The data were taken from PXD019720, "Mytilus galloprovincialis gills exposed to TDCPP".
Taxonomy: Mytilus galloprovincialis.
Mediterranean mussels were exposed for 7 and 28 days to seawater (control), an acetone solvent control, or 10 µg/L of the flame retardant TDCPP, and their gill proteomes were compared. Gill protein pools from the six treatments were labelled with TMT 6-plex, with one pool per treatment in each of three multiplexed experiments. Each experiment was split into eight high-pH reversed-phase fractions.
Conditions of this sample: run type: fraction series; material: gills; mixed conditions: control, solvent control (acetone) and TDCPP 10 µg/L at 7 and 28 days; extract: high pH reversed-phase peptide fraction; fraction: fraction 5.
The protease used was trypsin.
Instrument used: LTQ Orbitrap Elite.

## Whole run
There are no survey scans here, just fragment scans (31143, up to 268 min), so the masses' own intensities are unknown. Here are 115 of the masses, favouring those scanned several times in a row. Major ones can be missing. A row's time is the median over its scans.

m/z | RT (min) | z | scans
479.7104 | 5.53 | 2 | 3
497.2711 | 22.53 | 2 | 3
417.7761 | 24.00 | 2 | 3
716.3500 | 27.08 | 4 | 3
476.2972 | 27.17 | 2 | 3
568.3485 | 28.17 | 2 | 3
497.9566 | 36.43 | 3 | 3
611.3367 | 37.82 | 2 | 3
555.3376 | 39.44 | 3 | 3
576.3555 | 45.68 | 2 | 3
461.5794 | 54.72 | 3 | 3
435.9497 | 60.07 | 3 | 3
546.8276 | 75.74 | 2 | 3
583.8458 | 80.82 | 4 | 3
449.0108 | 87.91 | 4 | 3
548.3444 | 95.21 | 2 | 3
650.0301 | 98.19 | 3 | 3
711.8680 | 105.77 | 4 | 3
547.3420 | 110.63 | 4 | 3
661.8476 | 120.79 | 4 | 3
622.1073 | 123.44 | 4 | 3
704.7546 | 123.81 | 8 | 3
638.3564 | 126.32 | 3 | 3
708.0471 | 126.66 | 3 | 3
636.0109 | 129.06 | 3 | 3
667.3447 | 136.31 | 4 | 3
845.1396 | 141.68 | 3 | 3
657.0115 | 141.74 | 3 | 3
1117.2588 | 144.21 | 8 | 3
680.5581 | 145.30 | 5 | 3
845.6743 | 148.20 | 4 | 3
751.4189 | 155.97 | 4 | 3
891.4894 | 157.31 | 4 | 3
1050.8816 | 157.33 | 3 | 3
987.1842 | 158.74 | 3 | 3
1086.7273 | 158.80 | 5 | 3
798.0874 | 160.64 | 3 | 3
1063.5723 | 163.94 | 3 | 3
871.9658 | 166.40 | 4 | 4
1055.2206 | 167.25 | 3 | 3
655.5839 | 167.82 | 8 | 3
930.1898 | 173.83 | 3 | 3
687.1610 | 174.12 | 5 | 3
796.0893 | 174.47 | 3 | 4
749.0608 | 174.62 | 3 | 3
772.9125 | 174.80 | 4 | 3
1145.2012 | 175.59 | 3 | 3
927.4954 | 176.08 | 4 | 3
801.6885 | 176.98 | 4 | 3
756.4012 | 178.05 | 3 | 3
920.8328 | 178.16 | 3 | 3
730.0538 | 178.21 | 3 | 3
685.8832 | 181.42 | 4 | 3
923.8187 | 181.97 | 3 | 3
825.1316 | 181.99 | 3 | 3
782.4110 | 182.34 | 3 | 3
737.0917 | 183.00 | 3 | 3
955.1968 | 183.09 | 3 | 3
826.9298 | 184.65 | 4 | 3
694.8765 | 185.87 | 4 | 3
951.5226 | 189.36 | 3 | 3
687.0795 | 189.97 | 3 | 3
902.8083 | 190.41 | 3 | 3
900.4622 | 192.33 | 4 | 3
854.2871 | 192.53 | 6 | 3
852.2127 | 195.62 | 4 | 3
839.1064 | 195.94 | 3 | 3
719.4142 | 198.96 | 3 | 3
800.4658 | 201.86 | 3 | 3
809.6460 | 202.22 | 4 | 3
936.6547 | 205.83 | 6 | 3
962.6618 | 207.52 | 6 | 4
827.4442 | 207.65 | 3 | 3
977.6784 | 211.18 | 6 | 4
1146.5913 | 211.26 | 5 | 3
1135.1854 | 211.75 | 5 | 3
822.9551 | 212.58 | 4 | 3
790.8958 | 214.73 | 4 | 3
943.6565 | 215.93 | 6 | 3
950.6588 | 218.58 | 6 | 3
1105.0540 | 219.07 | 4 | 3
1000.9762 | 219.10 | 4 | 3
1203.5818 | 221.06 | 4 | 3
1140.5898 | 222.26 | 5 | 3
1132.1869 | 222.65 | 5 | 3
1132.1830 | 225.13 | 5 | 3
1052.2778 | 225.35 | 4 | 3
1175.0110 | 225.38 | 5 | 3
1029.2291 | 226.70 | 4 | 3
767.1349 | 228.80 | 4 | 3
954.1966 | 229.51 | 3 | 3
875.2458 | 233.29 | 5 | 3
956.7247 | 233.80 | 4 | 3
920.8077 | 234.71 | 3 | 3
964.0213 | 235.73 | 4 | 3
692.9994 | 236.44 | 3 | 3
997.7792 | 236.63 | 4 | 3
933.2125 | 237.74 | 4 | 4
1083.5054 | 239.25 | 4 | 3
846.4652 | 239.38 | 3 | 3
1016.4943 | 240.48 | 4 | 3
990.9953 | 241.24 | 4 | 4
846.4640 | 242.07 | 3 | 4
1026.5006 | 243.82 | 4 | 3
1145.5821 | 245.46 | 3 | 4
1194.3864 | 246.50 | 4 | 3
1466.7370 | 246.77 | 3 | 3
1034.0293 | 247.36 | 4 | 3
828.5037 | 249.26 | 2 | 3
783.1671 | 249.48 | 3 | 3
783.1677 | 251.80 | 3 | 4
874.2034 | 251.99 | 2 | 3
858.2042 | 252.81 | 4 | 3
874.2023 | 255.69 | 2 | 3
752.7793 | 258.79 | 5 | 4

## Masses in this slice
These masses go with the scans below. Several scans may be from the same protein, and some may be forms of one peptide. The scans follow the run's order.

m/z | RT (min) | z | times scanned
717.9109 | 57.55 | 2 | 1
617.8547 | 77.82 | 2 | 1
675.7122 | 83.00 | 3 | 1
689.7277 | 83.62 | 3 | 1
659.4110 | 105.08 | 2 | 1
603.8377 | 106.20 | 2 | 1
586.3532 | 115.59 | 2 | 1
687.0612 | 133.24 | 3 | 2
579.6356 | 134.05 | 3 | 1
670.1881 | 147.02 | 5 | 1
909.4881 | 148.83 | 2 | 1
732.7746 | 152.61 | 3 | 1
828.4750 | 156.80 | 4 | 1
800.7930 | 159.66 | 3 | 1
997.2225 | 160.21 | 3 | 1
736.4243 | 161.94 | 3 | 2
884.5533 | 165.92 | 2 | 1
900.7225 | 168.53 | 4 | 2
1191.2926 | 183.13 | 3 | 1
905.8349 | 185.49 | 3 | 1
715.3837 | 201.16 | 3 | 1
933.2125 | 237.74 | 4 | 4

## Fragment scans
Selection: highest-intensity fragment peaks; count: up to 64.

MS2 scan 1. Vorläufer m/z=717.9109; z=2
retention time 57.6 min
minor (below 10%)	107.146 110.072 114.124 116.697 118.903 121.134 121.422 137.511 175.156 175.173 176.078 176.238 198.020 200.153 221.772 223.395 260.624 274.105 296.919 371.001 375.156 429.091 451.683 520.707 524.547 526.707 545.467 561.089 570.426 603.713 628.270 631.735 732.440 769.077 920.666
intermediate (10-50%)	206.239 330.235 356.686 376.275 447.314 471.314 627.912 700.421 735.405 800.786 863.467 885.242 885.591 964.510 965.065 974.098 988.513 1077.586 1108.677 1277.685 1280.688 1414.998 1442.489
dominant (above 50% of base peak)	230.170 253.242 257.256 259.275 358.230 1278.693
Matches:
* [TMT6plex]-QLTQC[Carbamidomethyl]QAK[TMT6plex], confident
Assigned peaks: 230.170 whole tag | 330.235 a(1) | 358.230 b(1) | 376.275 y(1) | 447.314 y(2) | 471.314 b(2) | 700.421 b(4) | 735.405 y(4) | 863.467 y(5) | 964.510 y(6) | 988.513 b(6) | 1077.586 y(7)

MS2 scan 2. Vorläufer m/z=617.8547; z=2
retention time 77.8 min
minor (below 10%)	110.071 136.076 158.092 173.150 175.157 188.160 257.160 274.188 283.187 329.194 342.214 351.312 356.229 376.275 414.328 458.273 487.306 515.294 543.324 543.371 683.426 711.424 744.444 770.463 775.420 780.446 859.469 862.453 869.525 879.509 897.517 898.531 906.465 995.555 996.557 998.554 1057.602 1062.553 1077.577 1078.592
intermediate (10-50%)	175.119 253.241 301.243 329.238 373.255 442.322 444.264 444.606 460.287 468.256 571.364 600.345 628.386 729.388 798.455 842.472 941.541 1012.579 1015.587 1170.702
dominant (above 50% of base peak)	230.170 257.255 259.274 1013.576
Matches:
* [TMT6plex]-VIEGM[Oxidation]SVVR, confident
Assigned peaks: 158.092 y(1)-17 | 175.119 y(1) | 230.170 whole tag | 257.160 y(2)-17 | 274.188 y(2) | 301.243 a(1) | 329.238 b(1) | 356.229 y(3)-17 | 373.255 y(3) | 414.328 a(2) | 442.322 b(2) | 460.287 y(4) | 543.324 y(5)-64 | 543.371 a(3) | 571.364 b(3) | 600.345 y(6)-64 | 628.386 b(4) | 711.424 b(5)-64 | 729.388 y(7)-64 | 775.420 b(5) | 798.455 b(6)-64 | 842.472 y(8)-64 | 862.453 b(6) | 897.517 b(7)-64 | 906.465 y(8)

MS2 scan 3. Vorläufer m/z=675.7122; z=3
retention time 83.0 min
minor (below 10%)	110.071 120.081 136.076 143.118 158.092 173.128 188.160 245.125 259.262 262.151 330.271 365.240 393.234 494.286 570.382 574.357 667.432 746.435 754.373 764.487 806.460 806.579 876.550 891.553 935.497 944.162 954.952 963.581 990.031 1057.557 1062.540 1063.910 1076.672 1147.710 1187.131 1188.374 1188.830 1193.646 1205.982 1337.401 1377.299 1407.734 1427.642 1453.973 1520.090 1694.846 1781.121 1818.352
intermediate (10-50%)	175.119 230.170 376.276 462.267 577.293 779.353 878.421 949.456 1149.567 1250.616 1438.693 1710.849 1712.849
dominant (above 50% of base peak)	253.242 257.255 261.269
Matches:
* [TMT6plex]-K[TMT6plex]STTSLAVSDDSLSR, confident
Assigned peaks: 158.092 y(1)-17 | 175.119 y(1) | 230.170 whole tag | 245.125 y(2)-17 | 262.151 y(2) | 462.267 y(4) | 574.357 b(7)(2+) | 577.293 y(5) | 779.353 y(7) | 876.550 b(4) | 878.421 y(8) | 949.456 y(9) | 963.581 b(5) | 1062.540 y(10) | 1076.672 b(6) | 1147.710 b(7) | 1149.567 y(11) | 1250.616 y(12) | 1438.693 y(14)

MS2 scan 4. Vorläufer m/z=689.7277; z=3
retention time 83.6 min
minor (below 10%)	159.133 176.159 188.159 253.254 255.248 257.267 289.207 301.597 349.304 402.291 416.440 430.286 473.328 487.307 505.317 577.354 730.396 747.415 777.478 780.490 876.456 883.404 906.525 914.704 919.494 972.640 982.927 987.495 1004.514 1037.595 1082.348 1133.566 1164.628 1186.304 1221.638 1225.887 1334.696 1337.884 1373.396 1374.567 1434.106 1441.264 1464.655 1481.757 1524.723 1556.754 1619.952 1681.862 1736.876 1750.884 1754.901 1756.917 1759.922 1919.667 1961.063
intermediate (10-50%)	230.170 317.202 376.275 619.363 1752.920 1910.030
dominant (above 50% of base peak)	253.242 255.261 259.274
Matches:
* [TMT6plex]-SIFK[TMT6plex]EQEQNEK[TMT6plex], confident
Assigned peaks: 230.170 whole tag | 289.207 a(1) | 317.202 b(1) | 376.275 y(1) | 402.291 a(2) | 430.286 b(2) | 487.307 y(2)-18 | 505.317 y(2) | 577.354 b(3) | 619.363 y(3) | 730.396 y(4)-17 | 747.415 y(4) | 876.456 y(5) | 987.495 y(6)-17 | 1004.514 y(6) | 1133.566 y(7)

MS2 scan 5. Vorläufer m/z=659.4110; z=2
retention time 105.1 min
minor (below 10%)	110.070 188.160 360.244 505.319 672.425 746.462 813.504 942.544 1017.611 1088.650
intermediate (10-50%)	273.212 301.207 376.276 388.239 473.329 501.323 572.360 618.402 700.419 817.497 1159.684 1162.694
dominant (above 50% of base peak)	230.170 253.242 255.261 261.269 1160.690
Matches:
* [TMT6plex]-ASLAQLEK[TMT6plex], confident
Assigned peaks: 230.170 whole tag | 273.212 a(1) | 301.207 b(1) | 360.244 a(2) | 376.276 y(1) | 388.239 b(2) | 473.329 a(3) | 501.323 b(3) | 505.319 y(2) | 572.360 b(4) | 618.402 y(3) | 672.425 a(5) | 700.419 b(5) | 746.462 y(4) | 813.504 b(6) | 817.497 y(5) | 942.544 b(7) | 1017.611 y(7)

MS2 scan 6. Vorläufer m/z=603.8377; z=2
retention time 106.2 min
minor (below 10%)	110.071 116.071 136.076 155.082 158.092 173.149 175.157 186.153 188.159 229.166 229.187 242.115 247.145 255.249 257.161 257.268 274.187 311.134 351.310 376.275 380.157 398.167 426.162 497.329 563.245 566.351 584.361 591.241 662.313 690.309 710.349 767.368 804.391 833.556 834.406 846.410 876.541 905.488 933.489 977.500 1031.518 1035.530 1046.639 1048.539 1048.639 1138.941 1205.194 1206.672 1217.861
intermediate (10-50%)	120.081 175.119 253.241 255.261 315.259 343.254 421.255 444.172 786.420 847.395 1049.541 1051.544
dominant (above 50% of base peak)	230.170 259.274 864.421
Matches:
* [TMT6plex]-IPGSSDFVR, confident
Assigned peaks: 120.081 imm F | 158.092 y(1)-17 | 175.119 y(1) | 230.170 whole tag | 242.115 int(PGS) | 257.161 y(2)-17 | 274.187 y(2) | 315.259 a(1) | 343.254 b(1) | 421.255 y(3) | 444.172 int(PGSSD) | 497.329 b(3) | 566.351 b(4)-18 | 584.361 b(4) | 591.241 int(PGSSDF) | 710.349 y(6) | 767.368 y(7) | 786.420 b(6) | 846.410 y(8)-18 | 847.395 y(8)-17 | 864.421 y(8) | 905.488 a(7) | 933.489 b(7) | 1206.672 prec

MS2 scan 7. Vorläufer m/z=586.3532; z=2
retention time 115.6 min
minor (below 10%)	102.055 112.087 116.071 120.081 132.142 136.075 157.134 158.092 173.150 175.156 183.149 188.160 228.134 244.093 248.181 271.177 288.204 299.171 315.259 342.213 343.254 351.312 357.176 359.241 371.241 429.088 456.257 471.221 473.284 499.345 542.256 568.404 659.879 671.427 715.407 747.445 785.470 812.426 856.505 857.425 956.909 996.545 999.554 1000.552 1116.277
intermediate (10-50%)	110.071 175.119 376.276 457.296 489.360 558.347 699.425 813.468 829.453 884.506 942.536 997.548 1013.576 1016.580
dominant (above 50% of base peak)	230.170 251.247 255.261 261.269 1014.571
Matches:
* [TMT6plex]-LNELNALR, confident
Assigned peaks: 102.055 imm E | 112.087 imm R-17 | 158.092 y(1)-17 | 175.119 y(1) | 230.170 whole tag | 271.177 y(2)-17 | 288.204 y(2) | 299.171 int(LNA) | 315.259 a(1) | 342.213 y(3)-17 | 343.254 b(1) | 357.176 int(NEL) | 359.241 y(3) | 456.257 y(4)-17 | 457.296 b(2) | 471.221 int(NELN) | 473.284 y(4) | 558.347 a(3) | 671.427 a(4) | 699.425 b(4) | 715.407 y(6) | 785.470 a(5) | 812.426 y(7)-17 | 813.468 b(5) | 829.453 y(7) | 856.505 a(6) | 884.506 b(6)

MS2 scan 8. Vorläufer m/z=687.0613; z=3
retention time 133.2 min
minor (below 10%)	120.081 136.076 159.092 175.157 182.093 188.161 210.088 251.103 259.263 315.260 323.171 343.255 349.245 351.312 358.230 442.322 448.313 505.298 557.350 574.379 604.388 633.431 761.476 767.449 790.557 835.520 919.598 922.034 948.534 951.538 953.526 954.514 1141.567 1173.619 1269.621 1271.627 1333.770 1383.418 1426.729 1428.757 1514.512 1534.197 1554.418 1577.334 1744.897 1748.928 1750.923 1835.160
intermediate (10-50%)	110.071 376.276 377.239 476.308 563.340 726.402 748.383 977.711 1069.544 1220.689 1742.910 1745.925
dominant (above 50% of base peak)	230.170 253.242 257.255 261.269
Matches:
* [TMT6plex]-FVSYLDDAEGK[TMT6plex]K[TMT6plex], confident
Assigned peaks: 120.081 imm F | 136.076 imm Y | 230.170 whole tag | 349.245 a(1) | 376.276 y(1) | 377.239 b(1) | 448.313 a(2) | 476.308 b(2) | 563.340 b(3) | 726.402 b(4) | 790.557 y(3) | 919.598 y(4) | 954.514 b(6) | 1069.544 b(7) | 1220.689 y(7) | 1269.621 b(9) | 1333.770 y(8)

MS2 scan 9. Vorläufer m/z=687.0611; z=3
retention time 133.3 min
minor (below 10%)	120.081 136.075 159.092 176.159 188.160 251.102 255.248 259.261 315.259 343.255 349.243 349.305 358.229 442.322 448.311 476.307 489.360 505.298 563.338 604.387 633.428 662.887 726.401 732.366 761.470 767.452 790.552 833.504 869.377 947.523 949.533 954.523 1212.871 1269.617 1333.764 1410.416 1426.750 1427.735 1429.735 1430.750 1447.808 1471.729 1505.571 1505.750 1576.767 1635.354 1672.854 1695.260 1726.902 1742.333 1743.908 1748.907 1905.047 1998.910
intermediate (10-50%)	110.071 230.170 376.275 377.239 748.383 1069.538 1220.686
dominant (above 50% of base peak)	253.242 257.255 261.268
Same precursor as scan 8 and at about the same time. Shared peaks include scan 8's b(3), b(4), b(7), b(9), y(1), y(3), y(7) and y(8).
Matches:
* [TMT6plex]-FVSYLDDAEGK[TMT6plex]K[TMT6plex], confident
Assigned peaks: 120.081 imm F | 136.075 imm Y | 230.170 whole tag | 349.243 a(1) | 376.275 y(1) | 377.239 b(1) | 448.311 a(2) | 476.307 b(2) | 563.338 b(3) | 726.401 b(4) | 790.552 y(3) | 1069.538 b(7) | 1220.686 y(7) | 1269.617 b(9) | 1333.764 y(8)

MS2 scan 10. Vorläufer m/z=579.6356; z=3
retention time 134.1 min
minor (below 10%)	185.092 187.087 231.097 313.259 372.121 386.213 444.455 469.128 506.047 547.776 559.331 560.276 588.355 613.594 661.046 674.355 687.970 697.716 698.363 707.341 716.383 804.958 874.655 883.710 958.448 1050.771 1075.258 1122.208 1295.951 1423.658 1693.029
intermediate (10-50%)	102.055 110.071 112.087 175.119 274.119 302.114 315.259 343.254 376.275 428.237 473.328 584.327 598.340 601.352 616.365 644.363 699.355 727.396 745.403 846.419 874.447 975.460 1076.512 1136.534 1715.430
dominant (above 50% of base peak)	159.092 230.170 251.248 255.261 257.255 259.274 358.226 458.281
Matches:
* [TMT6plex]-IDWTEFDGVNRR, confident
Assigned peaks: 102.055 imm E | 112.087 imm R-17 | 159.092 imm W | 175.119 y(1) | 230.170 whole tag | 231.097 int(TE) | 274.119 int(DW-28) | 302.114 int(DW) | 315.259 a(1) | 343.254 b(1) | 428.237 y(3)-17 | 458.281 b(2) | 584.327 y(5)-17 | 601.352 y(5) | 616.365 a(3) | 644.363 b(3) | 698.363 y(6)-18 | 699.355 y(6)-17 | 716.383 y(6) | 727.396 b(4)-18 | 745.403 b(4) | 846.419 y(7)-17 | 874.447 b(5) | 975.460 y(8)-17 | 1076.512 y(9)-17 | 1136.534 b(7)

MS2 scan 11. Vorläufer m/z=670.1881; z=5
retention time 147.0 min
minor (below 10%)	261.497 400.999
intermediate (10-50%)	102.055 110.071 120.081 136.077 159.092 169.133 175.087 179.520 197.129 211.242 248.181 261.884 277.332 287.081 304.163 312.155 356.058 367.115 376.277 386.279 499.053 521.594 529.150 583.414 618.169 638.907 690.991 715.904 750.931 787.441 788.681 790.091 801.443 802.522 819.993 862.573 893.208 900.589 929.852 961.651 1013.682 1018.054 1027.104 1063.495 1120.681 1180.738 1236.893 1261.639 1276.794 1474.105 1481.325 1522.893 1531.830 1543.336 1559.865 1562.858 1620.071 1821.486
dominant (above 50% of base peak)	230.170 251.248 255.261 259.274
Matches:
* [TMT6plex]-K[TMT6plex]DVVIAEC[Carbamidomethyl]GSLPVDEPFAVEK[TMT6plex]K[TMT6plex], fairly confident
Assigned peaks: 102.055 imm E | 120.081 imm F | 230.170 whole tag | 376.277 y(1) | 638.907 y(7)(2+) | 715.904 b(9)(2+) | 862.573 y(3) | 900.589 b(4) | 961.651 y(4) | 1013.682 b(5) | 1276.794 y(7)

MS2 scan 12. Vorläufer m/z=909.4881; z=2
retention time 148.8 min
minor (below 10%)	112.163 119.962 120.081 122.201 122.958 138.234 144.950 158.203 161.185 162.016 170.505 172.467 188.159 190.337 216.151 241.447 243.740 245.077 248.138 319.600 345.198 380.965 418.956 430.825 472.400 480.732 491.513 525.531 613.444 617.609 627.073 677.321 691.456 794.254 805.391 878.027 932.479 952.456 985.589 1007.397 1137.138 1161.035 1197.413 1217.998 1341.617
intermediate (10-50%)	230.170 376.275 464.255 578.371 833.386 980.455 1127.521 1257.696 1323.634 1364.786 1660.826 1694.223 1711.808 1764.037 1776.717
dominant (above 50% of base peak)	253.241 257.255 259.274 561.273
Matches:
* [TMT6plex]-DTN[Deamidated]GSQFFLTTK[TMT6plex], confident
Assigned peaks: 120.081 imm F | 230.170 whole tag | 345.198 b(1) | 376.275 y(1) | 561.273 b(3) | 578.371 y(3) | 691.456 y(4) | 805.391 a(6) | 833.386 b(6) | 952.456 a(7) | 980.455 b(7) | 985.589 y(6) | 1127.521 b(8) | 1257.696 y(9) | 1323.634 b(10)-18

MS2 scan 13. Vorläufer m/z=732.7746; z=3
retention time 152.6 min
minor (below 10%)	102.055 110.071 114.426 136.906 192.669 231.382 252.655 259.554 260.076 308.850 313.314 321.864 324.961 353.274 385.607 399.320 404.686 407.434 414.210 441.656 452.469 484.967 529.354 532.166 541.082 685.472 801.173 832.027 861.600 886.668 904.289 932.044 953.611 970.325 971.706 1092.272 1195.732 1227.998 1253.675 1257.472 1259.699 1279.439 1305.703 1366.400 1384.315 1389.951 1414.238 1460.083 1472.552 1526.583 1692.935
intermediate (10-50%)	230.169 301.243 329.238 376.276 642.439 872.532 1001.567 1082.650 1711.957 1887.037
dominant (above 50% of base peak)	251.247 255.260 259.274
Matches:
* [TMT6plex]-VLSLETEIEGYK[TMT6plex]K[TMT6plex], confident
Assigned peaks: 102.055 imm E | 230.169 whole tag | 301.243 a(1) | 329.238 b(1) | 376.276 y(1) | 529.354 b(3) | 642.439 b(4) | 872.532 b(6) | 953.611 y(4) | 1001.567 b(7) | 1082.650 y(5) | 1195.732 y(6)

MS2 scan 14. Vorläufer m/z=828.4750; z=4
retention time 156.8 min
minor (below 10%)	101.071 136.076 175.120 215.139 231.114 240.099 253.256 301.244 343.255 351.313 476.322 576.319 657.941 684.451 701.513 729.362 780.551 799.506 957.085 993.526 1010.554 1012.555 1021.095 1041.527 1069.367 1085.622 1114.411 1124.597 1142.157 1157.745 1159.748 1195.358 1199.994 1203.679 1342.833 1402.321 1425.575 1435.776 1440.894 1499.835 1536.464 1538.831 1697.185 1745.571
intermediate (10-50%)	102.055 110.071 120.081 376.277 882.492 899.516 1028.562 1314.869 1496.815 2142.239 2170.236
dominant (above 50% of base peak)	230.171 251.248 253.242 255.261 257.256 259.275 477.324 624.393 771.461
Matches:
* [TMT6plex]-IK[TMT6plex]EQK[TMT6plex]PGQLSDEEIEQFFTK[TMT6plex], confident
Assigned peaks: 101.071 imm Q | 102.055 imm E | 120.081 imm F | 230.171 whole tag | 343.255 b(1) | 376.277 y(1) | 477.324 y(2) | 624.393 y(3) | 657.941 b(5)(2+) | 771.461 y(4) | 882.492 y(5)-17 | 899.516 y(5) | 1010.554 y(6)-18 | 1021.095 b(12)(2+) | 1028.562 y(6) | 1085.622 b(13)(2+) | 1142.157 b(14)(2+) | 1314.869 b(5) | 2142.239 a(13) | 2170.236 b(13)

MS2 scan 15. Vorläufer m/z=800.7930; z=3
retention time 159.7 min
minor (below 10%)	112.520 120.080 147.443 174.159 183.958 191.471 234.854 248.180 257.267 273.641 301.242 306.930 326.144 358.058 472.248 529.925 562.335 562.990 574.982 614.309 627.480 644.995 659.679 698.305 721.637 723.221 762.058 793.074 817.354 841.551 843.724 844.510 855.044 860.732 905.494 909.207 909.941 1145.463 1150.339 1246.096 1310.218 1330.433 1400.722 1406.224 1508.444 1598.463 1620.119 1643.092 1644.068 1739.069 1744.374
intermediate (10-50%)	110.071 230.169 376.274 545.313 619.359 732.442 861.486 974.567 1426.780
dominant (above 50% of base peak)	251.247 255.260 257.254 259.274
Matches:
* [TMT6plex]-VTDK[TMT6plex]VYFDIEIGGEK[TMT6plex], confident
Assigned peaks: 120.080 imm F | 230.169 whole tag | 301.242 a(1) | 376.274 y(1) | 545.313 b(3) | 562.335 y(3) | 619.359 y(4) | 732.442 y(5) | 861.486 y(6) | 974.567 y(7) | 1426.780 b(8)

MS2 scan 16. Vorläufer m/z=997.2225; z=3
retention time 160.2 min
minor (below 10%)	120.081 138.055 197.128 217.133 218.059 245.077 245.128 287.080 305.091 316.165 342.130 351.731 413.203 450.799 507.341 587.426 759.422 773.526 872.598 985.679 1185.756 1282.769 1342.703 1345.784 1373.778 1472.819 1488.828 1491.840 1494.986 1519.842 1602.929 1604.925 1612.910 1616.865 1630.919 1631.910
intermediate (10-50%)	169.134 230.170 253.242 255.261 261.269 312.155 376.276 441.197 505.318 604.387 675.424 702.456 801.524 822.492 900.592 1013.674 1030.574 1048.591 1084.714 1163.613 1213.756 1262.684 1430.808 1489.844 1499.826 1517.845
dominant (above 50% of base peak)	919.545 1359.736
Compared with scan 11, the neutral mass is about 357.26 Da lighter. Recurring here: scan 11's b(4), b(5) and y(1). Moved by the same mass: scan 11's y(3) to 505.318 (y(2) here), y(4) to 604.387 (y(3) here), y(7) to 919.545 (y(6) here).
Matches:
* [TMT6plex]-K[TMT6plex]DVVIAEC[Carbamidomethyl]GSLPVDEPFAVEK[TMT6plex], confident
Assigned peaks: 120.081 imm F | 169.134 int(PV-28) | 197.128 int(PV) | 217.133 int(PF-28) | 218.059 int(C[Carbamidomethyl]G) | 230.170 whole tag | 245.077 int(DE) | 245.128 int(PF) | 287.080 int(C[Carbamidomethyl]GS-18) | 305.091 int(C[Carbamidomethyl]GS) | 312.155 int(PVD) | 316.165 int(PFA) | 342.130 int(DEP) | 351.731 b(2)(2+) | 376.276 y(1) | 441.197 int(PVDE) | 450.799 b(4)(2+) | 505.318 y(2) | 507.341 b(5)(2+) | 587.426 b(1) | 604.387 y(3) | 675.424 y(4) | 702.456 b(2) | 759.422 b(10)(2+) | 773.526 a(3) | 801.524 b(3) | 822.492 y(5) | 872.598 a(4) | 900.592 b(4) | 919.545 y(6) | 985.679 a(5) | 1013.674 b(5) | 1030.574 y(7)-18 | 1048.591 y(7) | 1084.714 b(6) | 1163.613 y(8) | 1185.756 a(7) | 1213.756 b(7) | 1262.684 y(9) | 1342.703 y(10)-17 | 1345.784 a(8) | 1359.736 y(10) | 1373.778 b(8) | 1430.808 b(9) | 1472.819 y(11) | 1489.844 a(10) | 1499.826 b(10)-18 | 1517.845 b(10) | 1602.929 a(11) | 1612.910 b(11)-18 | 1616.865 y(13) | 1630.919 b(11) | 1631.910 b(11)+i

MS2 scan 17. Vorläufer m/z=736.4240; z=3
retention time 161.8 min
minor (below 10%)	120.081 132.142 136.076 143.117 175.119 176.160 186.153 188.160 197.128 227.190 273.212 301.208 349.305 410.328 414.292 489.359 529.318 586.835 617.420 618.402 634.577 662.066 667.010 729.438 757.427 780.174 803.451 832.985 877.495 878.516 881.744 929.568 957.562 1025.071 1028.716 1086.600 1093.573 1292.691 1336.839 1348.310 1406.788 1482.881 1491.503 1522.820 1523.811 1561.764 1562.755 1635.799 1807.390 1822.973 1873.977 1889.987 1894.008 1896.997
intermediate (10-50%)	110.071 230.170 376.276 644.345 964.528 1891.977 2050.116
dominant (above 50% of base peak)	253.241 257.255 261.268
Matches:
* [TMT6plex]-ALDDIK[TMT6plex]ESMQELK[TMT6plex], confident
Assigned peaks: 230.170 whole tag | 273.212 a(1) | 301.208 b(1) | 376.276 y(1) | 414.292 b(2) | 489.359 y(2) | 529.318 b(3) | 618.402 y(3) | 644.345 b(4) | 729.438 y(4)-17 | 757.427 b(5) | 877.495 y(5) | 964.528 y(6) | 1093.573 y(7)

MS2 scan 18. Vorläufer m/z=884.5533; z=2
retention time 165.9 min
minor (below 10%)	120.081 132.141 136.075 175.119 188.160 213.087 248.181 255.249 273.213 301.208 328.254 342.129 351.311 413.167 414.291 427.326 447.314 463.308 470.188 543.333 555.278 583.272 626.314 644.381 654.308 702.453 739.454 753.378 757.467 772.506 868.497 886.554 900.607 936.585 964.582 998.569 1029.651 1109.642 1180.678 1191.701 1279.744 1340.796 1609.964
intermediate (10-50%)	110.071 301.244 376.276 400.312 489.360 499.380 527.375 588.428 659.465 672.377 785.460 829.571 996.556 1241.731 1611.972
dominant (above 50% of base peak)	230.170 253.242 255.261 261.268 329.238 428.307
Matches:
* [TMT6plex]-VVVPDEAGLAVLK[TMT6plex], confident
Assigned peaks: 213.087 int(PD) | 230.170 whole tag | 301.244 a(1) | 329.238 b(1) | 342.129 int(PDE) | 376.276 y(1) | 400.312 a(2) | 413.167 int(PDEA) | 428.307 b(2) | 470.188 int(PDEAG) | 489.360 y(2) | 499.380 a(3) | 527.375 b(3) | 583.272 int(PDEAGL) | 588.428 y(3) | 659.465 y(4) | 739.454 b(5) | 829.571 y(6) | 868.497 b(6) | 900.607 y(7) | 996.556 b(8) | 1029.651 y(8) | 1109.642 b(9) | 1180.678 b(10) | 1241.731 y(10) | 1279.744 b(11) | 1340.796 y(11)

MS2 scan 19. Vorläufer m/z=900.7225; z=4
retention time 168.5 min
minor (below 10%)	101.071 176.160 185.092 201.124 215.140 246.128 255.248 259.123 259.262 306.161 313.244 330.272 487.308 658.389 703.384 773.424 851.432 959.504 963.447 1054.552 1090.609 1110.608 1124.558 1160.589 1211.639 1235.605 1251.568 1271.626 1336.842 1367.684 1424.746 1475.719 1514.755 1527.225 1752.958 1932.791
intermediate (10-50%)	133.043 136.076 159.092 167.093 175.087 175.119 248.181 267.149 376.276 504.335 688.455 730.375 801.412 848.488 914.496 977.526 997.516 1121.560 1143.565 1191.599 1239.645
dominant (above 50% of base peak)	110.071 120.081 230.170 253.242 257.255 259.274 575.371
Matches:
* FFTK[TMT6plex]DELEPC[Carbamidomethyl]K[TMT6plex]DAINDQLEC[Carbamidomethyl]LAQK[TMT6plex], fairly confident
Assigned peaks: 101.071 imm Q | 120.081 imm F | 133.043 imm C(cam) | 230.170 whole tag | 267.149 a(2) | 376.276 y(1) | 487.308 y(2)-17 | 504.335 y(2) | 575.371 y(3) | 688.455 y(4) | 703.384 int(TK[TMT6plex]DE) | 730.375 int(PC[Carbamidomethyl]K[TMT6plex]D) | 801.412 int(PC[Carbamidomethyl]K[TMT6plex]DA) | 848.488 y(5) | 914.496 int(PC[Carbamidomethyl]K[TMT6plex]DAI) | 959.504 y(6)-18 | 977.526 y(6) | 997.516 b(6) | 1090.609 y(7) | 1110.608 b(7) | 1191.599 b(16)(2+) | 1239.645 b(8) | 1367.684 b(19)-18(2+)

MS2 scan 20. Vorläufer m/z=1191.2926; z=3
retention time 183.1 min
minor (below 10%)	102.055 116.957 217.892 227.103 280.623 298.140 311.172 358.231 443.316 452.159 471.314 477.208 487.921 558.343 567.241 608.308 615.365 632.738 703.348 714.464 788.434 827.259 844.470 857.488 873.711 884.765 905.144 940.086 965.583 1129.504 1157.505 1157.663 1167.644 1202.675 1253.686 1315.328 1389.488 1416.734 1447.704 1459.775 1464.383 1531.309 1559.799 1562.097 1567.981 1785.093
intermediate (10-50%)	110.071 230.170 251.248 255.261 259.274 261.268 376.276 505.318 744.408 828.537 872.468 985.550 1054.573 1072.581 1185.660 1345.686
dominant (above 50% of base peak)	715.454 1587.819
Matches:
* [TMT6plex]-AGISGEQLSIC[Carbamidomethyl]LEPEAASLYC[Carbamidomethyl]QHLPIEK[TMT6plex], confident
Assigned peaks: 102.055 imm E | 110.071 imm H | 227.103 int(EP) | 230.170 whole tag | 298.140 int(PEA) | 358.231 b(2) | 376.276 y(1) | 443.316 a(3) | 452.159 int(YC[Carbamidomethyl]Q) | 471.314 b(3) | 505.318 y(2) | 558.343 b(4) | 615.365 b(5) | 715.454 y(4) | 744.408 b(6) | 828.537 y(5) | 844.470 a(7) | 872.468 b(7) | 965.583 y(6) | 985.550 b(8) | 1054.573 b(9)-18 | 1072.581 b(9) | 1157.663 a(10) | 1167.644 b(10)-18 | 1185.660 b(10) | 1253.686 y(8) | 1345.686 b(11) | 1416.734 y(9) | 1587.819 b(13)

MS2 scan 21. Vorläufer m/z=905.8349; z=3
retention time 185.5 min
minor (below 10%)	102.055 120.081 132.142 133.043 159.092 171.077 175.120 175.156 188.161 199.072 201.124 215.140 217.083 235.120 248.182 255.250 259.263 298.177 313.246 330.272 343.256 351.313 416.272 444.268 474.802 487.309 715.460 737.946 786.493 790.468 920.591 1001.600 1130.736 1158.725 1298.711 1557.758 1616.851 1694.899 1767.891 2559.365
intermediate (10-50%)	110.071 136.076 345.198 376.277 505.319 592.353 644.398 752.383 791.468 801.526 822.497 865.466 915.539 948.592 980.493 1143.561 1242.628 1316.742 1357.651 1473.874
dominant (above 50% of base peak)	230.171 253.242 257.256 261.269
Matches:
* [TMT6plex]-DVK[TMT6plex]FPISLDVYDLC[Carbamidomethyl]SEK[TMT6plex], confident
Assigned peaks: 102.055 imm E | 120.081 imm F | 133.043 imm C(cam) | 136.076 imm Y | 199.072 int(SE-18) | 201.124 int(IS) | 217.083 int(SE) | 230.171 whole tag | 298.177 int(PIS) | 345.198 b(1) | 376.277 y(1) | 416.272 a(2) | 444.268 b(2) | 474.802 b(4)(2+) | 487.309 y(2)-18 | 505.319 y(2) | 592.353 y(3) | 752.383 y(4) | 801.526 b(3) | 865.466 y(5) | 948.592 b(4) | 980.493 y(6) | 1130.736 a(6) | 1143.561 y(7) | 1158.725 b(6) | 1242.628 y(8) | 1357.651 y(9) | 1473.874 b(9) | 1557.758 y(11) | 1767.891 y(13)

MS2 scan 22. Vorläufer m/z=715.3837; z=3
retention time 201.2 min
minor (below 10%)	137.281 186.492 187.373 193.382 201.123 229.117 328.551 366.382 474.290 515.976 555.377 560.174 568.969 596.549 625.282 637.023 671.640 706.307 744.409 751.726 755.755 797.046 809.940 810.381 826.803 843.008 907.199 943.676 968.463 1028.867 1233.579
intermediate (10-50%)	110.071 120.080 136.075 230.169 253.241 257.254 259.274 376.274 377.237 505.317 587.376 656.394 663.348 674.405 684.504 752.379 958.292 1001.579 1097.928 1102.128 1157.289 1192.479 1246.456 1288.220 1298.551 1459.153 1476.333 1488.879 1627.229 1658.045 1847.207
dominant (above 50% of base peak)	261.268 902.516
Compared with scan 21, the neutral mass is about 571.35 Da lighter. Recurring here: scan 21's y(1), y(2) and y(4). Moved by the same mass: scan 21's b(4) to 377.237 (b(1) here), b(6) to 587.376 (b(3) here), b(9) to 902.516 (b(6) here).
Matches:
* [TMT6plex]-FPISLDVYDLC[Carbamidomethyl]SEK[TMT6plex], confident
Assigned peaks: 120.080 imm F | 136.075 imm Y | 230.169 whole tag | 376.274 y(1) | 377.237 b(1) | 474.290 b(2) | 505.317 y(2) | 587.376 b(3) | 656.394 b(4)-18 | 674.405 b(4) | 752.379 y(4) | 902.516 b(6) | 1001.579 b(7)

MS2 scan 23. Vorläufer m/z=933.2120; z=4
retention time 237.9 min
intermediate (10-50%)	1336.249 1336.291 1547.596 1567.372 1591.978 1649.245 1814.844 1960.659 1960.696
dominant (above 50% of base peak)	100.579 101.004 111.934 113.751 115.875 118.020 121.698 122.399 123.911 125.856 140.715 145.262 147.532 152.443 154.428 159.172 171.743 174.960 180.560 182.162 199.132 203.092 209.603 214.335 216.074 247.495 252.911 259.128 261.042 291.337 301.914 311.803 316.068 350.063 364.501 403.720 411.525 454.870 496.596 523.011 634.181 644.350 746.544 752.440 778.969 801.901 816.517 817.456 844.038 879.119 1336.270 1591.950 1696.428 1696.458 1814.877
Matches: unidentified

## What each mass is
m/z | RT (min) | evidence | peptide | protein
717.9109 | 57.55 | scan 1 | [TMT6plex]-QLTQC[Carbamidomethyl]QAK[TMT6plex] | Coiled-coil domain-containing protein 40 (A0A8B6EYH3)
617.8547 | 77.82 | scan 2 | [TMT6plex]-VIEGM[Oxidation]SVVR | Peptidyl-prolyl cis-trans isomerase (A0A8B6C6Z2)
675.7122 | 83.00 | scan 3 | [TMT6plex]-K[TMT6plex]STTSLAVSDDSLSR | Formin-binding protein 1 (A0A8B6GB63)
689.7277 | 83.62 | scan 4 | [TMT6plex]-SIFK[TMT6plex]EQEQNEK[TMT6plex] | Coiled-coil domain-containing protein 40 (A0A8B6EYH3)
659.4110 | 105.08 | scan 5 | [TMT6plex]-ASLAQLEK[TMT6plex] | Formin-binding protein 1 (A0A8B6GB63)
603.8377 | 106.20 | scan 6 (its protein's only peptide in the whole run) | [TMT6plex]-IPGSSDFVR | Ig-like domain-containing protein (A0A8B6BXG5) (rests on one peptide)
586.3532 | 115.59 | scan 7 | [TMT6plex]-LNELNALR | Coiled-coil domain-containing protein 40 (A0A8B6EYH3)
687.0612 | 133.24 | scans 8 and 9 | [TMT6plex]-FVSYLDDAEGK[TMT6plex]K[TMT6plex] | Formin-binding protein 1 (A0A8B6GB63)
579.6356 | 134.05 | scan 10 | [TMT6plex]-IDWTEFDGVNRR | Uncharacterized protein (A0A8B6E9W8)
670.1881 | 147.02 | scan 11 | [TMT6plex]-K[TMT6plex]DVVIAEC[Carbamidomethyl]GSLPVDEPFAVEK[TMT6plex]K[TMT6plex] | Peptidyl-prolyl cis-trans isomerase (A0A8B6C6Z2)
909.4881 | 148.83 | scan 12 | [TMT6plex]-DTN[Deamidated]GSQFFLTTK[TMT6plex] | Peptidyl-prolyl cis-trans isomerase (A0A8B6C6Z2)
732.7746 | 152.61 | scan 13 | [TMT6plex]-VLSLETEIEGYK[TMT6plex]K[TMT6plex] | Coiled-coil domain-containing protein 40 (A0A8B6EYH3)
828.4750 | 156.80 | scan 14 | [TMT6plex]-IK[TMT6plex]EQK[TMT6plex]PGQLSDEEIEQFFTK[TMT6plex] | Uncharacterized protein (A0A8B6E9W8)
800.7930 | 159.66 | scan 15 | [TMT6plex]-VTDK[TMT6plex]VYFDIEIGGEK[TMT6plex] | Peptidyl-prolyl cis-trans isomerase (A0A8B6C6Z2)
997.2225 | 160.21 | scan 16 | [TMT6plex]-K[TMT6plex]DVVIAEC[Carbamidomethyl]GSLPVDEPFAVEK[TMT6plex] | Peptidyl-prolyl cis-trans isomerase (A0A8B6C6Z2)
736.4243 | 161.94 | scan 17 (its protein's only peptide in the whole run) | [TMT6plex]-ALDDIK[TMT6plex]ESMQELK[TMT6plex] | Oligoribonuclease (A0A8B6H775) (rests on one peptide)
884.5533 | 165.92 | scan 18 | [TMT6plex]-VVVPDEAGLAVLK[TMT6plex] | Uncharacterized protein (A0A8B6D982)
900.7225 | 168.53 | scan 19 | FFTK[TMT6plex]DELEPC[Carbamidomethyl]K[TMT6plex]DAINDQLEC[Carbamidomethyl]LAQK[TMT6plex] | Uncharacterized protein (A0A8B6E9W8)
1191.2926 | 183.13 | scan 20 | [TMT6plex]-AGISGEQLSIC[Carbamidomethyl]LEPEAASLYC[Carbamidomethyl]QHLPIEK[TMT6plex] | Uncharacterized protein (A0A8B6D982)
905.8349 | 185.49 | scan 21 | [TMT6plex]-DVK[TMT6plex]FPISLDVYDLC[Carbamidomethyl]SEK[TMT6plex] | ubiquitinyl hydrolase 1 (A0A8B6DDL3)
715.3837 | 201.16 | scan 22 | [TMT6plex]-FPISLDVYDLC[Carbamidomethyl]SEK[TMT6plex] | ubiquitinyl hydrolase 1 (A0A8B6DDL3)
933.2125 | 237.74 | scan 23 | unassigned | -

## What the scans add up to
- Scans 1, 4, 7 and 13: 4 peptides of Coiled-coil domain-containing protein 40 (MGAL_10B003440, A0A8B6EYH3). These scans cover residues 57-80, 98-105 and 138-145 of its 671 residues.
- Scans 2, 11, 12, 15 and 16: 5 peptides of Peptidyl-prolyl cis-trans isomerase (MGAL_10B022338, A0A8B6C6Z2). These scans cover residues 25-39, 134-145, 160-168 and 183-204 of its 208 residues.
- Scans 3, 5, 8 and 9: 3 peptides of Formin-binding protein 1 (MGAL_10B045185, A0A8B6GB63). These scans cover residues 141-148 and 436-461 of its 591 residues.
- Scans 10, 14 and 19: 3 peptides of Uncharacterized protein (MGAL_10B063965, A0A8B6E9W8). These scans cover residues 26-45, 53-76 and 305-316 of its 373 residues.
- Scans 18 and 20: 2 peptides of Uncharacterized protein (MGAL_10B071818, A0A8B6D982). These scans cover residues 178-205 and 416-428 of its 580 residues.
- Scans 21 and 22: 2 peptides of ubiquitinyl hydrolase 1 (MGAL_10B033904, A0A8B6DDL3). These scans cover residues 349-365 of its 502 residues.